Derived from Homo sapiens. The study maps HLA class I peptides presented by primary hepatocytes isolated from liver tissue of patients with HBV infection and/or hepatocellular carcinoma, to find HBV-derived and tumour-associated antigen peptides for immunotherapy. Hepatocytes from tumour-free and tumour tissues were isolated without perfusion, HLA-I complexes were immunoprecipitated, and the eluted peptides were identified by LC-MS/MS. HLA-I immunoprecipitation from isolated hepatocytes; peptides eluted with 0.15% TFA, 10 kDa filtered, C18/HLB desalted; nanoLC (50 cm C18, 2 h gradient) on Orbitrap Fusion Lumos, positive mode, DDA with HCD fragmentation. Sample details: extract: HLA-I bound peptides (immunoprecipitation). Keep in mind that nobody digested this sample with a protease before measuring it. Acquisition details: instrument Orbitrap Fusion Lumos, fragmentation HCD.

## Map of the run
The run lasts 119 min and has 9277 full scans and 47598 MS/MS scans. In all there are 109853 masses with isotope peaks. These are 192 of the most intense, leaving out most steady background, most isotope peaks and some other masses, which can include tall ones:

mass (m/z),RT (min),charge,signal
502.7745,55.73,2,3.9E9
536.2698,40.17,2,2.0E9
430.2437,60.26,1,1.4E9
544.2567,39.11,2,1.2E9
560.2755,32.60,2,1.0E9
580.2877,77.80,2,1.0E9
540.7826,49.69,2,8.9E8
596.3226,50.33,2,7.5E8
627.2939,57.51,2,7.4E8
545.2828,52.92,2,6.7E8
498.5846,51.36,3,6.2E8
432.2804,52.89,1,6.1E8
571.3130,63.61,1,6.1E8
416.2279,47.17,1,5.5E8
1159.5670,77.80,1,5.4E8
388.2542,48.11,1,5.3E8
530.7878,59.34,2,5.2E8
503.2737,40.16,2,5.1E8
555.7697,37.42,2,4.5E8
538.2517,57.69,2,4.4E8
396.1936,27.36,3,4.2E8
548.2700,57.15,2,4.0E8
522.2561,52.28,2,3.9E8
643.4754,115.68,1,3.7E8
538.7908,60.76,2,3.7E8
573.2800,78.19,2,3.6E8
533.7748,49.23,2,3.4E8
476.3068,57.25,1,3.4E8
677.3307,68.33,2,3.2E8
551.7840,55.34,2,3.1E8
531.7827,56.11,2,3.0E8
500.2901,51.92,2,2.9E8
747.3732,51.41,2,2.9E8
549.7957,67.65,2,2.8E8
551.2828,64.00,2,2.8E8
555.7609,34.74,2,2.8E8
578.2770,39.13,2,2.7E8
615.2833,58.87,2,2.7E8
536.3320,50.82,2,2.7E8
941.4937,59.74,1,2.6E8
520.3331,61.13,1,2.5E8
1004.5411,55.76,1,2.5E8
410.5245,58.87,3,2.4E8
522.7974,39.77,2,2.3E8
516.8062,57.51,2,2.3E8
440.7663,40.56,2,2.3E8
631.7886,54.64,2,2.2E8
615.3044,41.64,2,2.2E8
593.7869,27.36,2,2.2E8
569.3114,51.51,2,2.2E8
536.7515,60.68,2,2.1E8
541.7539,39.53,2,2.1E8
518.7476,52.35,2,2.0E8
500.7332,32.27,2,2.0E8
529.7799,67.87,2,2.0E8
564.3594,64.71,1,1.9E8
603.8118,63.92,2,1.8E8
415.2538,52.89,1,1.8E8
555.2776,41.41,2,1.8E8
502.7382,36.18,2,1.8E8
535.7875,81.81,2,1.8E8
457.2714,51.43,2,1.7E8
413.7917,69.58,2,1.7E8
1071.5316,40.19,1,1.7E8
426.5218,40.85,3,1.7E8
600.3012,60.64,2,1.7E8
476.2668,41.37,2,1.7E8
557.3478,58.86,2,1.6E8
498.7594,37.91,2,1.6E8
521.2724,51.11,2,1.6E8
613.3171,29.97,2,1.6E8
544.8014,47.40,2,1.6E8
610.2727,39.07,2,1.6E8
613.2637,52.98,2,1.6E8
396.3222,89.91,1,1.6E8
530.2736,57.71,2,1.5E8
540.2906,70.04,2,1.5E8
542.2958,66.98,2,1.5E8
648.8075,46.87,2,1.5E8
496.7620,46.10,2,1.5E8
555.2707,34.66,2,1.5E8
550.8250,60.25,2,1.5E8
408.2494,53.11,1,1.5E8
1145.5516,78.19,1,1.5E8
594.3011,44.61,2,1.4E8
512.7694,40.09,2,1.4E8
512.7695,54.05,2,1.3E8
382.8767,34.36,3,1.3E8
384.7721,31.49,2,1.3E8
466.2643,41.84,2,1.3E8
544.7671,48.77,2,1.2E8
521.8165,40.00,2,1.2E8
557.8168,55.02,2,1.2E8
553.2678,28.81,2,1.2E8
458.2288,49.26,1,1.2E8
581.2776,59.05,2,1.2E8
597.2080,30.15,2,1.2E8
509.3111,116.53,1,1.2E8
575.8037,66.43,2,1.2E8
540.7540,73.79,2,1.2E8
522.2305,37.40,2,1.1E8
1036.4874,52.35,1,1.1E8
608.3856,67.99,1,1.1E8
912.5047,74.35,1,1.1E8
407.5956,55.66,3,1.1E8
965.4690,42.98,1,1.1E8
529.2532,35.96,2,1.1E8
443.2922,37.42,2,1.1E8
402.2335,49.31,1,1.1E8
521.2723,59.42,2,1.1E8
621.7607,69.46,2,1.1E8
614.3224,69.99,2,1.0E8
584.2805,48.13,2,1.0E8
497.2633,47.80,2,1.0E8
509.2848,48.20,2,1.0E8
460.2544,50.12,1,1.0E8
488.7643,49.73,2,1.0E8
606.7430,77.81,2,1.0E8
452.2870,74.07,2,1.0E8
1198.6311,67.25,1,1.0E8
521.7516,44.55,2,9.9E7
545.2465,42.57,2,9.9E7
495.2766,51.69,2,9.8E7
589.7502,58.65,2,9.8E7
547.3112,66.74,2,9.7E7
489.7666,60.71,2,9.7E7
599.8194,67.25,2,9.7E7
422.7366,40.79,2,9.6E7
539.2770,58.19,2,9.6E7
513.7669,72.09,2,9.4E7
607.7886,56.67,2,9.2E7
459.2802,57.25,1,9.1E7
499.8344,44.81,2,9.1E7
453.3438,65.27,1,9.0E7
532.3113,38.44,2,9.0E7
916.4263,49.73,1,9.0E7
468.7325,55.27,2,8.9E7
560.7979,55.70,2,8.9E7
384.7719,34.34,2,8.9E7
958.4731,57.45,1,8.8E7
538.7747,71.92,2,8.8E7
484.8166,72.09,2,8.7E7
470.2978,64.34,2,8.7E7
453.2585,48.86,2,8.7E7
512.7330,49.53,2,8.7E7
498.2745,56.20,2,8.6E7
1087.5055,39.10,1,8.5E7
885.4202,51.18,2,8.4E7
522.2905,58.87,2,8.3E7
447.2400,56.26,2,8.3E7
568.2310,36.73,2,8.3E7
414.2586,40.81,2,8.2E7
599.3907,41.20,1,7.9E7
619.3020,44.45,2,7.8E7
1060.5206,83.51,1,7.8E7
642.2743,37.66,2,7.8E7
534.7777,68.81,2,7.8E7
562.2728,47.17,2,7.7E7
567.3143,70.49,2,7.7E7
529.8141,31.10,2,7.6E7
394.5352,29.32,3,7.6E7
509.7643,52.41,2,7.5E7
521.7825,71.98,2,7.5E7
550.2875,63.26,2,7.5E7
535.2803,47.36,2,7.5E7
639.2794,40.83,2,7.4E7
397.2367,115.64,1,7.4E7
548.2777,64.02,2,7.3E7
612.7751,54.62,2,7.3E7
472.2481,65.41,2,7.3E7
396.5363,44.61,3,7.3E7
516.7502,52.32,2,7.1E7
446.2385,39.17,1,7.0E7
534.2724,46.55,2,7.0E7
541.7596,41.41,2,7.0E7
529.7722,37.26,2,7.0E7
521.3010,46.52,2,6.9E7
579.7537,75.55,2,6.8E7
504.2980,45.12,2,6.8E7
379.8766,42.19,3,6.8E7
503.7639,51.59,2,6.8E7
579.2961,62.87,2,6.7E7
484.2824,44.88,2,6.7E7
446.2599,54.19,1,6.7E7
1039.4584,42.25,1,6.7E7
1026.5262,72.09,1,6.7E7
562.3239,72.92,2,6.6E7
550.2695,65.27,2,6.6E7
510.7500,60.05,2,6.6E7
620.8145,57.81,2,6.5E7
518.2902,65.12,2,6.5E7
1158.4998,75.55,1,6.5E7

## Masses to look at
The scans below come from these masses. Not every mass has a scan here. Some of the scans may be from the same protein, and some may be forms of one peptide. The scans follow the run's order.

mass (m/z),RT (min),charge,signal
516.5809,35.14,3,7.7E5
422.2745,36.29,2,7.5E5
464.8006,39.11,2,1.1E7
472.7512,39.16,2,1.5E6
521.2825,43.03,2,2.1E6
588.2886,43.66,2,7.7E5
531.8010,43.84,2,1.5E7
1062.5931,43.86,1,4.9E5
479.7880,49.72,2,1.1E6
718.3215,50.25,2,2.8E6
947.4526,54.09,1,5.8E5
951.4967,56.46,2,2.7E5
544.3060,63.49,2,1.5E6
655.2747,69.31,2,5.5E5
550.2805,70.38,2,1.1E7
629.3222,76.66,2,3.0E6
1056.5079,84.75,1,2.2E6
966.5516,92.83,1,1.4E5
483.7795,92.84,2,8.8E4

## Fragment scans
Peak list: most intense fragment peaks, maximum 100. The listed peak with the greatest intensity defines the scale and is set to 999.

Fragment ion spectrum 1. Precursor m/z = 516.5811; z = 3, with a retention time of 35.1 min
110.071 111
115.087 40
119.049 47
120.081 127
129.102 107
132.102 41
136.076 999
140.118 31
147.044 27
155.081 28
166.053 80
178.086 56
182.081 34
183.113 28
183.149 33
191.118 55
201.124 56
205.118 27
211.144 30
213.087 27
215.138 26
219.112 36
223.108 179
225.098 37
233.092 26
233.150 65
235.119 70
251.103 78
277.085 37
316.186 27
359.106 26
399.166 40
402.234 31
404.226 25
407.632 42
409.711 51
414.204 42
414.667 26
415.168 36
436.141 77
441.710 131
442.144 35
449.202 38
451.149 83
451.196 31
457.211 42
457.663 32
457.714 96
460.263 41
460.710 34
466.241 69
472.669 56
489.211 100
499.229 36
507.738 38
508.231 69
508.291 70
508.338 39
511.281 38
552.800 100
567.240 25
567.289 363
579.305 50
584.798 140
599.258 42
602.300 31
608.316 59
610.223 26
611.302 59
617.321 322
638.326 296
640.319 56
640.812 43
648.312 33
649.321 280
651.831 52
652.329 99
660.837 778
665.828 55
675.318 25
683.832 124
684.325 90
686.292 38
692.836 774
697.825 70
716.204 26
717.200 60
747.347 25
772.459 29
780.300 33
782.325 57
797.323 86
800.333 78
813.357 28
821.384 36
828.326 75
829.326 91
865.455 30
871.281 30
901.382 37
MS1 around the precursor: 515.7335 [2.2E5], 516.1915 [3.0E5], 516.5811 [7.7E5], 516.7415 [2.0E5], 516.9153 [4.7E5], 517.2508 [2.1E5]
Assigned peaks: y1+ +Y (182.081), y3+ +QR (466.241), y4+ +T (567.289), y5+ +A (638.326), y7+ +NL (865.455), y8++ +R (511.281), y9++ +M(+15.99) (584.798), y10++ +E (649.321), y11++ +S (692.836), b2+ +YS (251.103), b6+ (797.323), b6++ (399.166), b11++ (683.832), y9-CH4SO++ (552.800), y10-CH4SO++ (617.321), y10-H2O++ (640.319), y10-NH3++ (640.812), y11-CH4SO++ (660.837), y11-NH3++ (684.325), b2-H2O+ (233.092), b6-NH3+ (780.300), b11-NH3++ (675.318), a2+ (223.108), internal EM(+15.99) (277.085), imm. Y (136.076)
Hits:
  YSEM(+15.99)RNLATQRY (confidence 99%)

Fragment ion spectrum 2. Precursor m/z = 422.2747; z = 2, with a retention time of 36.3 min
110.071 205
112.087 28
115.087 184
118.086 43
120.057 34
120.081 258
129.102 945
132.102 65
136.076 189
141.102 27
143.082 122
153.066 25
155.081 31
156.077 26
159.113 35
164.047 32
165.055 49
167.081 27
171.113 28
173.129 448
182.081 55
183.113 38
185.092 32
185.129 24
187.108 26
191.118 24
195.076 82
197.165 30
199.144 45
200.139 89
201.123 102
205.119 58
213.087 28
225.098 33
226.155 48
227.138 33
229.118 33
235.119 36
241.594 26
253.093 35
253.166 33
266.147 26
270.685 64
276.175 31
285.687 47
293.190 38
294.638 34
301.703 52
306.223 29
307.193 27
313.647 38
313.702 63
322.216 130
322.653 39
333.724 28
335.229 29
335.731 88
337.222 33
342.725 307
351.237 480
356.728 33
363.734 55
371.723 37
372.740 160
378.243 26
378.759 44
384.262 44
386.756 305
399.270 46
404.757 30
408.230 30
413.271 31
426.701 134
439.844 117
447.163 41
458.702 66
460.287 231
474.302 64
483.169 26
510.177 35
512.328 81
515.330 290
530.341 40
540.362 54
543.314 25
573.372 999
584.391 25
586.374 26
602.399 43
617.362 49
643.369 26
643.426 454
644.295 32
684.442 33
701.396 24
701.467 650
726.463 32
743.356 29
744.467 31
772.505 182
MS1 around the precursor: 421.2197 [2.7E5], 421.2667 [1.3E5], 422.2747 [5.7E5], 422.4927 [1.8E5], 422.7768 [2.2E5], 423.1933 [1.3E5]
Assigned peaks: y1+ +V (118.086), y2+ +S (205.119), y4+ +RV (460.287), y5+ +I (573.372), y6+ +K (701.467), y6++ (351.237), y7+ +A (772.505), y7++ (386.756), b2+ +AA (143.082), b4+ +KI (384.262), b5+ +R (540.362), b5++ (270.685), b7+ +VS (726.463), b7++ (363.734), y2-H2O+ (187.108), y6-NH3+ (684.442), y6-NH3++ (342.725), y7-NH3++ (378.243), b3-H2O+ (253.166), a2+ (115.087), p-H2O++ (413.271), imm. R-NH3 (112.087)
Hits:
  AAKIRVSV (confidence 99%)

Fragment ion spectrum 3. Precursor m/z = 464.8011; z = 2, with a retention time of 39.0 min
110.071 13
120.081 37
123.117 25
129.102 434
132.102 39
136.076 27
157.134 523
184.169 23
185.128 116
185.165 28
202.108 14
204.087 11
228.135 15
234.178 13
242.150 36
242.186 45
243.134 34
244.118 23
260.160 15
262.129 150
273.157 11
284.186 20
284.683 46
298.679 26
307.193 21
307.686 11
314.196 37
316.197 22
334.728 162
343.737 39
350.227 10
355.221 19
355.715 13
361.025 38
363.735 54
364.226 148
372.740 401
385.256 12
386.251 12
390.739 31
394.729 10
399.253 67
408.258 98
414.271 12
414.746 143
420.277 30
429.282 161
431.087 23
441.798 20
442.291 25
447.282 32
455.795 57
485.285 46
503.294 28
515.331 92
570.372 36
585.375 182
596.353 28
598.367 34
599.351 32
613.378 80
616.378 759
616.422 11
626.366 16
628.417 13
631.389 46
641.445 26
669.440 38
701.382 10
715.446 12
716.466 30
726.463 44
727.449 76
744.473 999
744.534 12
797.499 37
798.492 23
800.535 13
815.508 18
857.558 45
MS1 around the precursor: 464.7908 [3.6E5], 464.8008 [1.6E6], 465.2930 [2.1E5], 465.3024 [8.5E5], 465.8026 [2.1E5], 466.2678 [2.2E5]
Assigned peaks: y1+ +L (132.102), y2+ +Q (260.160), y4+ +RV (515.331), y5+ +T (616.378), y6+ +K (744.473), y6++ (372.740), y7+ +L (857.558), y7++ (429.282), b2+ +AL (185.128), b4+ +KT (414.271), b5+ +R (570.372), b6+ +V (669.440), b7+ +Q (797.499), b7++ (399.253), y2-H2O+ (242.150), y2-NH3+ (243.134), y5-H2O+ (598.367), y5-NH3+ (599.351), y6-H2O+ (726.463), y6-NH3+ (727.449), y6-H2O++ (363.735), y6-NH3++ (364.226), y7-H2O++ (420.277), b7-NH3++ (390.739), a2+ (157.134), a6+ (641.445), p-H2O++ (455.795), internal VQ (228.135), internal LK (242.186), internal KTR (386.251), internal TRVQ (485.285)
Hits:
  ALKTRVQL (confidence 99%)

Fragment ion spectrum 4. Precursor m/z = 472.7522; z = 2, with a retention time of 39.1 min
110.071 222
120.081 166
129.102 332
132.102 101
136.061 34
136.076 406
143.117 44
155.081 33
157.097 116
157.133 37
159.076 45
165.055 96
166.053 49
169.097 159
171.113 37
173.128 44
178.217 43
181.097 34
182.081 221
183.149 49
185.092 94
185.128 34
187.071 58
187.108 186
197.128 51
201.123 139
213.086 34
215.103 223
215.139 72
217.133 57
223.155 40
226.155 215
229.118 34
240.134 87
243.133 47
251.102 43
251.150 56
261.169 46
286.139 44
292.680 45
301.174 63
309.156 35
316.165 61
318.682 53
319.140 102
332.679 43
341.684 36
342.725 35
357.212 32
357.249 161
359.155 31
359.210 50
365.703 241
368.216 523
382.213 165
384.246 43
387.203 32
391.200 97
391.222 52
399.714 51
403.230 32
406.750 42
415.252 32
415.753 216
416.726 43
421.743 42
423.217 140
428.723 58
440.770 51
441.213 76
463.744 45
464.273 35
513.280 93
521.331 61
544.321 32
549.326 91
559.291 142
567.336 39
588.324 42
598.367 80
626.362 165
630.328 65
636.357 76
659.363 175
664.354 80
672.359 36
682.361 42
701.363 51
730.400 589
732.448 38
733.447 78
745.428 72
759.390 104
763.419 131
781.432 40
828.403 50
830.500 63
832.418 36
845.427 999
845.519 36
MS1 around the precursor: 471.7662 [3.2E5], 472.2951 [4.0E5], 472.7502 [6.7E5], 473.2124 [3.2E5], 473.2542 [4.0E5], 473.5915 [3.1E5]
Assigned peaks: y1+ +Y (182.081), y2+ +H (319.140), y4+ +RL (588.324), y5+ +A (659.363), y6+ +A (730.400), y6++ (365.703), y7+ +D (845.427), y7++ (423.217), b2+ +VD (215.103), b3+ +A (286.139), b5+ +AR (513.280), b6+ +L (626.362), b7+ +H (763.419), b7++ (382.213), y7-NH3+ (828.403), a2+ (187.108), a6+ (598.367), p-H2O++ (463.744), internal DA-CO (159.076), internal DA (187.071), internal LH-CO (223.155), internal LH (251.150), imm. H (110.071), imm. Y (136.076)
Hits:
  VDAARLHY (confidence 99%)
Probable second peptide in the scan: FPAAPAPKM(+15.99)/2 at m/z 473.25, with y1+ (166.053), b3+ (316.165), b4+ (387.203), y3+ (391.200), y5+ (559.291), y6+ (630.328), y7+ (701.363)

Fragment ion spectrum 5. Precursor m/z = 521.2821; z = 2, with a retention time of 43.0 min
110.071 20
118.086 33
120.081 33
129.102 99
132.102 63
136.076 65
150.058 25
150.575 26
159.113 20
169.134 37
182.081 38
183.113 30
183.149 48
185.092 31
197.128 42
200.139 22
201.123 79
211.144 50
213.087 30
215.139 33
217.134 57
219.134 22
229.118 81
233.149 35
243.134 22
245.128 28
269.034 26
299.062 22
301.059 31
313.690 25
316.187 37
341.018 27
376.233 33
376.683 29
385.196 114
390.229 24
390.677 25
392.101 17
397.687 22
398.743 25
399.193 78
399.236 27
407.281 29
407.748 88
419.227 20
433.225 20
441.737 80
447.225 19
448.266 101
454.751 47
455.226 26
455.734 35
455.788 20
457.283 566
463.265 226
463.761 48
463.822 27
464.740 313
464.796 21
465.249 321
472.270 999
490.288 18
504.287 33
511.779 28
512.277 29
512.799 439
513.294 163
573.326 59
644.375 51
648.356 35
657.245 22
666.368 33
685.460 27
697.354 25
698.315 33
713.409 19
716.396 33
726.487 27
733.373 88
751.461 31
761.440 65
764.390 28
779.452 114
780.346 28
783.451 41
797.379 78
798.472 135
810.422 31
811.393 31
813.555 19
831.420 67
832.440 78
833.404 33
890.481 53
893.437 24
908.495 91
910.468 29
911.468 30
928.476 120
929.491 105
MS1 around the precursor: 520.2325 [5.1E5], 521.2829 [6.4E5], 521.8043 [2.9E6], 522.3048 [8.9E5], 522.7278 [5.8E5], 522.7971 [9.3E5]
Assigned peaks: y1+ +I (132.102), y6+ (716.396), y7+ +D (831.420), y8+ +P (928.476), y8++ (464.740), b2+ +IP (211.144), b7+ (811.393), b8+ +V (910.468), b8++ (455.734), b7-NH3++ (397.687), b8-NH3+ (893.437), b8-NH3++ (447.225), a2+ (183.149), p-H2O++ (512.277), b8+ M+1 (911.468)
Hits:
  IPDNKDQVI (confidence 70%)
Probable second peptide in the scan: IPVNEKETL/2 at m/z 521.79, with y2+ (233.149), y4+ (490.288), y6+ (733.373), y7+ (832.440), y8+ (929.491)

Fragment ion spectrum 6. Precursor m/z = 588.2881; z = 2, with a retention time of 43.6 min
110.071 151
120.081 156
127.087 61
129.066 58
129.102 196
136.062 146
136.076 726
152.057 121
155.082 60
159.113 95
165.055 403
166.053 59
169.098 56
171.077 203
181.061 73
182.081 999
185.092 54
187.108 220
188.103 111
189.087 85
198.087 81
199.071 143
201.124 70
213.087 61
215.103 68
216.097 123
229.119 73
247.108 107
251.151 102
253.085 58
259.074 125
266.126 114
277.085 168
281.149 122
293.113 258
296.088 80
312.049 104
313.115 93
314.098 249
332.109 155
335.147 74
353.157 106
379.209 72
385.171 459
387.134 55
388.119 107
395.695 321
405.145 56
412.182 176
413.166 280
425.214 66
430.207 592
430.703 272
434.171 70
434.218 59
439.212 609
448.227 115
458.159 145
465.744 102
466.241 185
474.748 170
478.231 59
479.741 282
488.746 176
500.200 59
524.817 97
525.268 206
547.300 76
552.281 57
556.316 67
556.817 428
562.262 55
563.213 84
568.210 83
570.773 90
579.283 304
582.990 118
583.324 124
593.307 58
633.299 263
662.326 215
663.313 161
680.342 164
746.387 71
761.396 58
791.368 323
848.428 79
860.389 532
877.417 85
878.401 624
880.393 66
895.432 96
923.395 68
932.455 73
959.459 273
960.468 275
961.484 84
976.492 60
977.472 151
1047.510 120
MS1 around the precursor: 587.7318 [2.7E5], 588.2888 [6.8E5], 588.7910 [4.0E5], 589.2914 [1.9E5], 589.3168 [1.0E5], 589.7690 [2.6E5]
Assigned peaks: y1+ +Y (182.081), y2+ +V (281.149), y5+ +HQS (633.299), y6+ +I (746.387), y8+ +DV (960.468), y9+ +S (1047.510), b2+ +QS (216.097), b6+ (680.342), b8+ +QS (895.432), y4-H2O+ (478.231), b2-H2O+ (198.087), b2-NH3+ (199.071), b3-H2O+ (313.115), b3-NH3+ (314.098), b4-H2O+ (412.182), b4-NH3+ (413.166), b5-H2O+ (525.268), b6-H2O+ (662.326), b6-NH3+ (663.313), b7-NH3+ (791.368), b7-H2O++ (395.695), b8-H2O+ (877.417), b8-NH3+ (878.401), b8-H2O++ (439.212), b9-H2O+ (976.492), b9-NH3+ (977.472), b9-H2O++ (488.746), a2+ (188.103), p-H2O++ (579.283), internal SV-CO (159.113), internal SV-H2O (169.098), internal SV (187.108), internal DV (215.103), internal IH (251.151), internal HQ (266.126), internal HQS-H2O (335.147), internal HQS (353.157), internal IHQ (379.209), internal IHQS (466.241), imm. H (110.071), imm. Y (136.076)
Hits:
  QSDVIHQSVY (confidence 99%)

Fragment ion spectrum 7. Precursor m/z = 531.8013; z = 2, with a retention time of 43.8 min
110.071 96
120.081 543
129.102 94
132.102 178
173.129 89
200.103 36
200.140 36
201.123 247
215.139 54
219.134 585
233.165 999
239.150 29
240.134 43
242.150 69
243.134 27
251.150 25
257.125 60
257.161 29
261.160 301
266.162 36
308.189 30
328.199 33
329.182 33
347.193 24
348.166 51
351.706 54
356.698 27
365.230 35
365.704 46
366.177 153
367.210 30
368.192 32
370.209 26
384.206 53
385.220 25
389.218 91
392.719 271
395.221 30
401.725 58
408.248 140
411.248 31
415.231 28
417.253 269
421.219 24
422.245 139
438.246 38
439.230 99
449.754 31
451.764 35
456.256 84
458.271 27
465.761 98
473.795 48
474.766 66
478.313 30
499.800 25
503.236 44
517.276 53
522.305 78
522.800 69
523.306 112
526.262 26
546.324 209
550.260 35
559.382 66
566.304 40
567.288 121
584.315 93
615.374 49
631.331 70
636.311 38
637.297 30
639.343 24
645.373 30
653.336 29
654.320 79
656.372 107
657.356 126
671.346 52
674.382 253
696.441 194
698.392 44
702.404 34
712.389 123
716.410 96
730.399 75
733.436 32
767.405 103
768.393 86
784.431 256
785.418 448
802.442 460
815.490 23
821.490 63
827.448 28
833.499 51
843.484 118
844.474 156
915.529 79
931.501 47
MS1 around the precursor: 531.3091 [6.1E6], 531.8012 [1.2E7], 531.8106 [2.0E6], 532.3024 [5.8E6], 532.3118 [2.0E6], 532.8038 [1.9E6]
Assigned peaks: y1+ +L (132.102), y2+ +S (219.134), y3+ +Q (347.193), y5+ +KA (546.324), y6+ +Q (674.382), y7+ +Q (802.442), y7++ (401.725), y8+ +L (915.529), y8++ (458.271), b2+ +FL (261.160), b3+ +Q (389.218), b4+ +Q (517.276), b5+ +K (645.373), b6+ +A (716.410), b7+ +Q (844.474), b8+ +S (931.501), y2-H2O+ (201.123), y3-H2O+ (329.182), y6-H2O+ (656.372), y6-NH3+ (657.356), y7-H2O+ (784.431), y7-NH3+ (785.418), y7-H2O++ (392.719), y8-NH3++ (449.754), b6-H2O+ (698.392), b7-NH3+ (827.448), a2+ (233.165), p-H2O++ (522.800), internal AQ (200.103), internal KA (200.140), internal LQ (242.150), internal QQ (257.125), internal QK (257.161), internal QKA (328.199), internal LQQ (370.209), internal QQK (385.220), internal KAQS (415.231), internal QQKA (456.256), imm. F (120.081)
Hits:
  FLQQKAQSL (confidence 99%)
Probable second peptide in the scan: DIHHKVLSL/2 at m/z 531.31, with b3+ (366.177), b4+ (503.236), y5+ (559.382), b5+ (631.331), y6+ (696.441), b6+ (730.399), y7+ (833.499), b7+ (843.484)

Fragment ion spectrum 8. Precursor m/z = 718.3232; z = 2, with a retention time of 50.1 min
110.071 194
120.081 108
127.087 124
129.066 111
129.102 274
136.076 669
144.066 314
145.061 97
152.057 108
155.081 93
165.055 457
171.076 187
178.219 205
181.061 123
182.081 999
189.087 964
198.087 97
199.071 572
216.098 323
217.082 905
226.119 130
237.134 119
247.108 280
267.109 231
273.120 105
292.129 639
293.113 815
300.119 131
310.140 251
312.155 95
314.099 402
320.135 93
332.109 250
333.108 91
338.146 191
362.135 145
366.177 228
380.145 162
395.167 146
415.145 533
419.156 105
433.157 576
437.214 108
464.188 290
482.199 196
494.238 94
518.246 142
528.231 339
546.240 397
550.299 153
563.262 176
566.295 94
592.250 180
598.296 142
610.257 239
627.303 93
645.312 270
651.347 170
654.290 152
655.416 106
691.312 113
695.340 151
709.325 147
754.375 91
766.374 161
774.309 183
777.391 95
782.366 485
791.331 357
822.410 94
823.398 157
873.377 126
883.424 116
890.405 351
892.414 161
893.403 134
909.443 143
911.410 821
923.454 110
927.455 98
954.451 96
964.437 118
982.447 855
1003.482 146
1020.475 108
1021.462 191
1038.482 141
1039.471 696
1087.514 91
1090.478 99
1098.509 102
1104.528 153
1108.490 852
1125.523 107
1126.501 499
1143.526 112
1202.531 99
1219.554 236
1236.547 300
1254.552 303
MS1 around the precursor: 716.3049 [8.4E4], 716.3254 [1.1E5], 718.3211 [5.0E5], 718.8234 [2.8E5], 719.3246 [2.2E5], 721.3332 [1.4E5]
Assigned peaks: y1+ +Y (182.081), y2+ +Q (310.140), y7+ (791.331), y8+ +V (890.405), y9+ +L (1003.482), y10+ +T (1104.528), y11+ +D (1219.554), b2+ +DT (217.082), b3+ +D (332.109), b4+ +T (433.157), b5+ +L (546.240), b6+ +V (645.312), b7+ +H (782.366), b8+ +E (911.410), b9+ +A (982.447), b10+ +G (1039.471), b11+ +S (1126.501), b12+ +Q (1254.552), y2-H2O+ (292.129), y2-NH3+ (293.113), y3-NH3+ (380.145), y7-NH3+ (774.309), y8-NH3+ (873.377), y10-NH3+ (1087.514), y11-NH3+ (1202.531), b2-H2O+ (199.071), b3-H2O+ (314.099), b4-H2O+ (415.145), b5-H2O+ (528.231), b6-H2O+ (627.303), b8-H2O+ (893.403), b9-H2O+ (964.437), b10-H2O+ (1021.462), b11-H2O+ (1108.490), b12-H2O+ (1236.547), a2+ (189.087), a5+ (518.246), a7+ (754.375), a9+ (954.451), a11+ (1098.509), internal AG (129.066), internal GS (145.061), internal SQ-H2O (198.087), internal SQ (216.098), internal VH (237.134), internal HE (267.109), internal GSQ (273.120), internal HEA-H2O (320.135), internal HEA (338.146), internal VHE (366.177), internal HEAG (395.167), internal VHEA (437.214), imm. H (110.071), imm. Y (136.076)
Hits:
  DTDTLVHEAGSQY (confidence 99%)

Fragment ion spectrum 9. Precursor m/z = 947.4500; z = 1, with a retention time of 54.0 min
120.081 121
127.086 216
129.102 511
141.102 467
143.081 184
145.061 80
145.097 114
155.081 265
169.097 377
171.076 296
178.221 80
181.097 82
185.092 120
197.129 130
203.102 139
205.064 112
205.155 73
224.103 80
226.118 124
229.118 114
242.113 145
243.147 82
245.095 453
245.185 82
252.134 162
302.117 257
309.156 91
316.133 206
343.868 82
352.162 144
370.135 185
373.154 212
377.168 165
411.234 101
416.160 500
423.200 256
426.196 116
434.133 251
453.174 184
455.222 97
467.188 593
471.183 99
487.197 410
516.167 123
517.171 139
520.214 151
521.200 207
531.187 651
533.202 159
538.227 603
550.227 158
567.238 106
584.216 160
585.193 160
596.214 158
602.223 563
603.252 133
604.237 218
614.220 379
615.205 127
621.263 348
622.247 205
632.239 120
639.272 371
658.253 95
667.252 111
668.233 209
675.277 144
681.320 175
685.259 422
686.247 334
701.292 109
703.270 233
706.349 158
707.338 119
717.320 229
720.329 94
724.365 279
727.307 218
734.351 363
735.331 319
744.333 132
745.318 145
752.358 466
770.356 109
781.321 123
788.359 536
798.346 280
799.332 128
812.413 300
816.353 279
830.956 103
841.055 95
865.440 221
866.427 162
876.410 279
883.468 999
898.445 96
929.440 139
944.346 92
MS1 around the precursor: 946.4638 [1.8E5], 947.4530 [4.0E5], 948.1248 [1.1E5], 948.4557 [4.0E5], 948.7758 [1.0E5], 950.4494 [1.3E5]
Assigned peaks: y2+ +IL (245.185), y8+ (876.410), b2+ +AP (169.097), b3+ +M(+15.99) (316.133), b4+ +G (373.154), b5+ +N (487.197), b6+ +D (602.223), b7+ +T (703.270), b8+ +I (816.353), y8-CH4SO+ (812.413), b3-CH4SO+ (252.134), b4-CH4SO+ (309.156), b5-CH4SO+ (423.200), b6-CH4SO+ (538.227), b6-H2O+ (584.216), b6-NH3+ (585.193), b7-CH4SO+ (639.272), b7-H2O+ (685.259), b7-NH3+ (686.247), b8-CH4SO+ (752.358), b8-H2O+ (798.346), b8-NH3+ (799.332), a2+ (141.102), a7+ (675.277), a8+ (788.359), p-H2O+ (929.440), internal PM(+15.99)G (302.117), internal PM(+15.99)GN (416.160), internal M(+15.99)GND (434.133), internal PM(+15.99)GND (531.187)
Hits:
  APM(+15.99)GNDTIL (confidence 99%)

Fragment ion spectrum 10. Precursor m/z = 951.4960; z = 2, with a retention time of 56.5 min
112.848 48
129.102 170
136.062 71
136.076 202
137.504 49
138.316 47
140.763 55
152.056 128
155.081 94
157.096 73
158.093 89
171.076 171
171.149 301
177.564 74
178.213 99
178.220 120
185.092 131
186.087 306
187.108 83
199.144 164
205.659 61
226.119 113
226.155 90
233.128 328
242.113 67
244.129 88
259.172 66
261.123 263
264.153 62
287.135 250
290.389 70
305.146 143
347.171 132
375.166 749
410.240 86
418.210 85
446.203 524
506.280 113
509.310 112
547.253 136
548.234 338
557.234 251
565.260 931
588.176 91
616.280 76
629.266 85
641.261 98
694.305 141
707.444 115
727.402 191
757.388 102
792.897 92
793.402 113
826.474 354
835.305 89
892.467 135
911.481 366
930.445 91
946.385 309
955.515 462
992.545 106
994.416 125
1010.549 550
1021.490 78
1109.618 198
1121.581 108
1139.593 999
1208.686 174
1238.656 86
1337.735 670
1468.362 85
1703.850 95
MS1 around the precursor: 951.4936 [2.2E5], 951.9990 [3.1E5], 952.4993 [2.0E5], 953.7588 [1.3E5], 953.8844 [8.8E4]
Assigned peaks: y3+ +NAT (305.146), y5+ +PY (565.260), y6+ +E (694.305), y16+ (1703.850), b2+ +VV (199.144), b7+ (707.444), b10+ +SDT (1010.549), b11+ +V (1109.618), b12+ +V (1208.686), b13+ +E (1337.735), y3-H2O+ (287.135), y5-H2O+ (547.253), y5-NH3+ (548.234), b10-H2O+ (992.545), a2+ (171.149), internal PYN (375.166), internal PSPK (410.240), internal PYNA (446.203), internal PSPKV (509.310), imm. Y (136.076)
Hits:
  VVPSPKVSDTVVEPYNAT (confidence 90%)

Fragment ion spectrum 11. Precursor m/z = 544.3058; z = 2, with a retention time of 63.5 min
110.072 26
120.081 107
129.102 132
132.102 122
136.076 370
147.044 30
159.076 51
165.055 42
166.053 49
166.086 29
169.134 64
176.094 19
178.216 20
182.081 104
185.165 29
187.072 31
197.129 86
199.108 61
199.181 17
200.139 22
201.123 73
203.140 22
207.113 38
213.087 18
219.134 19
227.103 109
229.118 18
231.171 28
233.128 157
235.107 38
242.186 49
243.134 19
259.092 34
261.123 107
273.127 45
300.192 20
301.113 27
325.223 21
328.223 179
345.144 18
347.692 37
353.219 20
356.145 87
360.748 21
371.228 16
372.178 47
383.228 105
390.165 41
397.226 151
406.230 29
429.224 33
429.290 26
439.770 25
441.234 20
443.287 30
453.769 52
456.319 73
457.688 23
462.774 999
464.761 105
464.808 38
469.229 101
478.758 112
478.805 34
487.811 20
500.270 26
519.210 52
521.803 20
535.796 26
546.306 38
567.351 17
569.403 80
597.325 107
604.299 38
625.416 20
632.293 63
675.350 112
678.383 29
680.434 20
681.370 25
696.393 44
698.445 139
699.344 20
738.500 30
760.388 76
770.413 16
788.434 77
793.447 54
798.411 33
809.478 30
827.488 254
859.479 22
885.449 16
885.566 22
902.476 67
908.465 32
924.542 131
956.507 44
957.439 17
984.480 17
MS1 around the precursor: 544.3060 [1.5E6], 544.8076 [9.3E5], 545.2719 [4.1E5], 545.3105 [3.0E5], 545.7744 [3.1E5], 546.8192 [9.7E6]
Assigned peaks: y1+ +L (132.102), y2+ +V (231.171), y3+ +P (328.223), y4+ +K (456.319), y5+ +L (569.403), y6+ +E (698.445), y7+ +E (827.488), y8+ +P (924.542), y8++ (462.774), b2+ +YP (261.123), b3+ +E (390.165), b4+ +E (519.210), b5+ +L (632.293), b6+ +K (760.388), b7++ +P (429.224), b8+ +V (956.507), b8++ (478.758), y6-H2O+ (680.434), y7-H2O+ (809.478), y8-H2O++ (453.769), a2+ (233.128), a5+ (604.299), p-NH3++ (535.796), internal PV-CO (169.134), internal PV (197.129), internal PE-CO (199.108), internal PE (227.103), internal LK (242.186), internal EL (243.134), internal EE (259.092), internal KPV (325.223), internal ELK-H2O (353.219), internal PEE (356.145), internal ELK (371.228), internal EEL (372.178), internal PEEL (469.229), internal EELK (500.270), internal PEELK (597.325), imm. Y (136.076)
Hits:
  YPEELKPVL (confidence 99%)

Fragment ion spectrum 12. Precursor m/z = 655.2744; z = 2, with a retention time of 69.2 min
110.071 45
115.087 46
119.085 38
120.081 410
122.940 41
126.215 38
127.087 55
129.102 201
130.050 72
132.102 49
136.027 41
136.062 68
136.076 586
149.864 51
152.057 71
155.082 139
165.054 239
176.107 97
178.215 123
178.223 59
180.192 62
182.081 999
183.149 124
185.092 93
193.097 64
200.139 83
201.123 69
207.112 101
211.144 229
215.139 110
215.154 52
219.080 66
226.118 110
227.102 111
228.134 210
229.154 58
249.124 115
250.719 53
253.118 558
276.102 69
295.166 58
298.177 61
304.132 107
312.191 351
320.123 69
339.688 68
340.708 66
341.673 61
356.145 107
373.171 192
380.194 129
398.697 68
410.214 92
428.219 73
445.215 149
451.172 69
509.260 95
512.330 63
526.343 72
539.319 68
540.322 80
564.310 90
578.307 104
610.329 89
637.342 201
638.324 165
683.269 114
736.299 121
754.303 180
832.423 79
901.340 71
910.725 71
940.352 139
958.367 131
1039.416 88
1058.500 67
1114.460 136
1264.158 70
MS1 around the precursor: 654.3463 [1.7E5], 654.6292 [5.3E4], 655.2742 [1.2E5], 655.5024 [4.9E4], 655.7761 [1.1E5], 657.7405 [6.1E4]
Assigned peaks: y1+ +Y (182.081), y2+ +A (253.118), b2+ +FT (249.124), b6+ (683.269), b7+ +A (754.303), b8+ +M(+15.99) (901.340), b9+ +G (958.367), b7-H2O+ (736.299), b9-H2O+ (940.352), b10-H2O+ (1039.416), internal GVA (228.134), internal AM(+15.99)G (276.102), internal M(+15.99)GV (304.132), internal DGF (320.123), imm. F (120.081), imm. Y (136.076)
Hits:
  FTDDGFAM(+15.99)GVAY (confidence 99%)

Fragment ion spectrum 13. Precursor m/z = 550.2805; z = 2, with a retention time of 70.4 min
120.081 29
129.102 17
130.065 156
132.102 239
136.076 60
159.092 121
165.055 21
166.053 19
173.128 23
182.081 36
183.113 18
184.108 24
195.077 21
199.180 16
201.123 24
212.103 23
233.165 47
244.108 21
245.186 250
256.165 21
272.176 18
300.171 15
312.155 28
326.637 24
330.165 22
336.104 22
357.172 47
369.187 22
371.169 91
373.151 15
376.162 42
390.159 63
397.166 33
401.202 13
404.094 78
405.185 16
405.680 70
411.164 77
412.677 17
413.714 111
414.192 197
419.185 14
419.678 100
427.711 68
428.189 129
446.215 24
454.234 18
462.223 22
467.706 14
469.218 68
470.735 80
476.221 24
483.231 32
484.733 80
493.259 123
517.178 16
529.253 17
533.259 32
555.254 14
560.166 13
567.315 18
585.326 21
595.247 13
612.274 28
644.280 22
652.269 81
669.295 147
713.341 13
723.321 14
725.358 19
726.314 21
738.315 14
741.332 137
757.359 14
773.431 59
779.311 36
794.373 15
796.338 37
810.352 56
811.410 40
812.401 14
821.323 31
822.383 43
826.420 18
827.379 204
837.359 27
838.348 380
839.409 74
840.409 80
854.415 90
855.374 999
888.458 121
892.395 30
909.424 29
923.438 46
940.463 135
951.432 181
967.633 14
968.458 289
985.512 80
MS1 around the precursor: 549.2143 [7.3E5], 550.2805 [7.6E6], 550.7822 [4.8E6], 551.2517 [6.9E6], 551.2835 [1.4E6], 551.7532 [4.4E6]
Assigned peaks: y1+ +L (132.102), y2+ +L (245.186), y6+ (773.431), y7+ +D (888.458), y8+ +P (985.512), y8++ (493.259), b2+ +NP (212.103), b4+ +DR (483.231), b5+ +E (612.274), b6+ +G (669.295), b7+ +W (855.374), b7++ (428.189), b8+ +L (968.458), b8++ (484.733), b2-NH3+ (195.077), b5-NH3+ (595.247), b6-NH3+ (652.269), b6-NH3++ (326.637), b7-H2O+ (837.359), b7-NH3+ (838.348), b7-H2O++ (419.185), b7-NH3++ (419.678), b8-NH3+ (951.432), b8-NH3++ (476.221), a2+ (184.108), a7+ (827.379), a8+ (940.463), internal GW (244.108), internal WL-CO (272.176), internal WL (300.171), internal PDR (369.187), internal EGW (373.151), internal REGW (529.253), internal PDREG (555.254), internal PDREGW (741.332), imm. W (159.092)
Hits:
  NPDREGWLL (confidence 99%)

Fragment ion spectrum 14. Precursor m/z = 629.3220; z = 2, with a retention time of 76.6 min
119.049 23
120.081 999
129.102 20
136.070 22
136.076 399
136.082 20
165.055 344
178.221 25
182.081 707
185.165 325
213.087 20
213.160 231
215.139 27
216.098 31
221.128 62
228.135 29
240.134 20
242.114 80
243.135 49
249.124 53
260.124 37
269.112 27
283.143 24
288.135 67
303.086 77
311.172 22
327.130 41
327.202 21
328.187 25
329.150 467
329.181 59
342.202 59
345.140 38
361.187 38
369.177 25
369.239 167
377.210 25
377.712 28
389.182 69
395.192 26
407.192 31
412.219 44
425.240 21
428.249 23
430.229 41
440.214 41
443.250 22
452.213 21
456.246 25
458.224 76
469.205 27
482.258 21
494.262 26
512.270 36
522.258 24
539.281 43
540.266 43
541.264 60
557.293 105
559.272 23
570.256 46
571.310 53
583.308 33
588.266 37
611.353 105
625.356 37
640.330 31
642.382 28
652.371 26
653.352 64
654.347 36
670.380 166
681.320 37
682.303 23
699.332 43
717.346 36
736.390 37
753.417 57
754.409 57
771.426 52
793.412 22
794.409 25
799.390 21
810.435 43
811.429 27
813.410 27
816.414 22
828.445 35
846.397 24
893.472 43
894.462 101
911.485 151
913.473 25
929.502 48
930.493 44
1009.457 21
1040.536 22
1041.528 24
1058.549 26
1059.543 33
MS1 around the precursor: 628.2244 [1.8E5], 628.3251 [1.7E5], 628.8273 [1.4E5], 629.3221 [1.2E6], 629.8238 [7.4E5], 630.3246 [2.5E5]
Assigned peaks: y1+ +Y (182.081), y2+ +F (329.150), y5+ +TGT (588.266), b2+ +VL (213.160), b3+ +E (342.202), b4+ +T (443.250), b5+ +N (557.293), b6+ +L (670.380), b7+ +T (771.426), b8+ +G (828.445), b9+ +T (929.502), y4-H2O+ (469.205), y5-H2O+ (570.256), b4-H2O+ (425.240), b5-H2O+ (539.281), b5-NH3+ (540.266), b6-H2O+ (652.371), b6-NH3+ (653.352), b7-H2O+ (753.417), b8-H2O+ (810.435), b9-H2O+ (911.485), b10-H2O+ (1058.549), b10-NH3+ (1059.543), a2+ (185.165), a6+ (642.382), internal LT (215.139), internal TN (216.098), internal TF-CO (221.128), internal NL (228.135), internal TGT-H2O (242.114), internal LE (243.135), internal TF (249.124), internal TGT (260.124), internal TNL-H2O (311.172), internal ETN-H2O (327.130), internal TNL (329.181), internal ETN (345.140), internal TGTF (407.192), internal TNLT (430.229), internal LETN (458.224), imm. F (120.081), imm. Y (136.076)
Hits:
  VLETNLTGTFY (confidence 99%)

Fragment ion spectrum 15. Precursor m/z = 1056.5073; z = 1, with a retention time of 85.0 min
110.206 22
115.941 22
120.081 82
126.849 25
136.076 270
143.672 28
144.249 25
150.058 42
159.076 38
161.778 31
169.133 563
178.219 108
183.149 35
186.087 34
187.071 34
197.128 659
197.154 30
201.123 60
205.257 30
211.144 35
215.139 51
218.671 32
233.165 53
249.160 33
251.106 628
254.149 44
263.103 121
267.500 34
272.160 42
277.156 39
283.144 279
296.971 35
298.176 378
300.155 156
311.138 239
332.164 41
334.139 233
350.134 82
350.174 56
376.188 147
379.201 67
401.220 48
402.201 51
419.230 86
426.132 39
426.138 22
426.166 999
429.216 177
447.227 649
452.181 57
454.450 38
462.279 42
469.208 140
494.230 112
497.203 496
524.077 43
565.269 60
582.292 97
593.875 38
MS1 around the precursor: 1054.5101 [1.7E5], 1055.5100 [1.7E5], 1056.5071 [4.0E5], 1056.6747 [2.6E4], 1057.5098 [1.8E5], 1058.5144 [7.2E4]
Assigned peaks: y1+ +M (150.058), y2+ +T (251.106), y3+ +V (350.174), y4+ +P (447.227), b2+ +YF (311.138), b3+ +D (426.166), b4+ +A (497.203), y3-H2O+ (332.164), y4-H2O+ (429.216), a2+ (283.144), a4+ (469.208), internal DA-CO (159.076), internal PV-CO (169.133), internal IP-CO (183.149), internal DA (187.071), internal PV (197.128), internal VT (201.123), internal IP (211.144), internal FD (263.103), internal PVT (298.176), internal DAI (300.155), internal FDA (334.139), imm. F (120.081), imm. Y (136.076)
Hits:
  YFDAIPVTM (confidence 99%)

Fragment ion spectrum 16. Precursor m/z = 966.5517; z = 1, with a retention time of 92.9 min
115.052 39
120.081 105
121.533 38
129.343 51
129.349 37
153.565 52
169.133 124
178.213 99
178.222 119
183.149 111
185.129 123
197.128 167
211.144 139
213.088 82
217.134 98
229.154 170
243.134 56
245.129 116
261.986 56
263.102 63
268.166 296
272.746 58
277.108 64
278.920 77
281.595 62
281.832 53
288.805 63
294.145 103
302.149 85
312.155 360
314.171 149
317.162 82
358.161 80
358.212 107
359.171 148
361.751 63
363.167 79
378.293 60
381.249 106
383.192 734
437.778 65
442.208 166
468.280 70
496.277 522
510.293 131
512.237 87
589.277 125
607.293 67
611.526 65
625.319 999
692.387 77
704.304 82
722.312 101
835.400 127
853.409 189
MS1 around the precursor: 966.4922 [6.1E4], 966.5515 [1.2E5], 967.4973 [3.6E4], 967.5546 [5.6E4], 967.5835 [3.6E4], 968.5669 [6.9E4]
Assigned peaks: y2+ +PL (229.154), b2+ +DP (213.088), b3+ +V (312.155), b4+ +A (383.192), b5+ +L (496.277), b6+ +E (625.319), y2-H2O+ (211.144), a5+ (468.280), internal PVA (268.166), internal ALE (314.171), internal PVAL (381.249), internal PVALE (510.293)
Hits:
  DPVALEIPL (confidence 99%)

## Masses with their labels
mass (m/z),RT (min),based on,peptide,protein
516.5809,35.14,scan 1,YSEM(+15.99)RNLATQRY,WASHC4
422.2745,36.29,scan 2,AAKIRVSV,GTF2H2C (or a close relative)
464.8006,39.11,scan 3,ALKTRVQL,KIAA1671
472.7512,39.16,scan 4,VDAARLHY,WASHC4
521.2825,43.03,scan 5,IPDNKDQVI (uncertain),"CYTH1, if the peptide is right"
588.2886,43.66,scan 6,QSDVIHQSVY,AHR
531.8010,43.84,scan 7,FLQQKAQSL,WASHC4
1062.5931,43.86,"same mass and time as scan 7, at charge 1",FLQQKAQSL,WASHC4
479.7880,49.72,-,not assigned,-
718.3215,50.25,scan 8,DTDTLVHEAGSQY,KIAA1671
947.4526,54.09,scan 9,APM(+15.99)GNDTIL,AHR
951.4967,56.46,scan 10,VVPSPKVSDTVVEPYNAT,TUBB (or a close relative)
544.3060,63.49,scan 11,YPEELKPVL,RIF1
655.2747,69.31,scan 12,FTDDGFAM(+15.99)GVAY,WASHC4
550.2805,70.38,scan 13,NPDREGWLL,CYTH1 (or a close relative)
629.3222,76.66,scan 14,VLETNLTGTFY,PECR
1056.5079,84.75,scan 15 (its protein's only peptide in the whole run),YFDAIPVTM,LPCAT1 (rests on one peptide)
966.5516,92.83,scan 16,DPVALEIPL,RIF1
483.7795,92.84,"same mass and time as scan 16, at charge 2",DPVALEIPL,RIF1

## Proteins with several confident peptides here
- Scans 1, 4, 7 and 12: 4 peptides of WASH complex subunit 4 (WASHC4, Q2M389). These scans cover residues 390-398, 625-632, 751-762 and 1045-1056 of its 1173 residues.
- Scans 3 and 8: 2 peptides of Uncharacterized protein KIAA1671 (KIAA1671, Q9BY89). These scans cover residues 1526-1538 and 1642-1649 of its 1806 residues.
- Scans 6 and 9: 2 peptides of Aryl hydrocarbon receptor (AHR, P35869). These scans cover residues 150-159 and 501-509 of its 848 residues.
- Scans 11 and 16: 2 peptides of Telomere-associated protein RIF1 (RIF1, Q5UIP0). These scans cover residues 947-955 and 2405-2413 of its 2472 residues.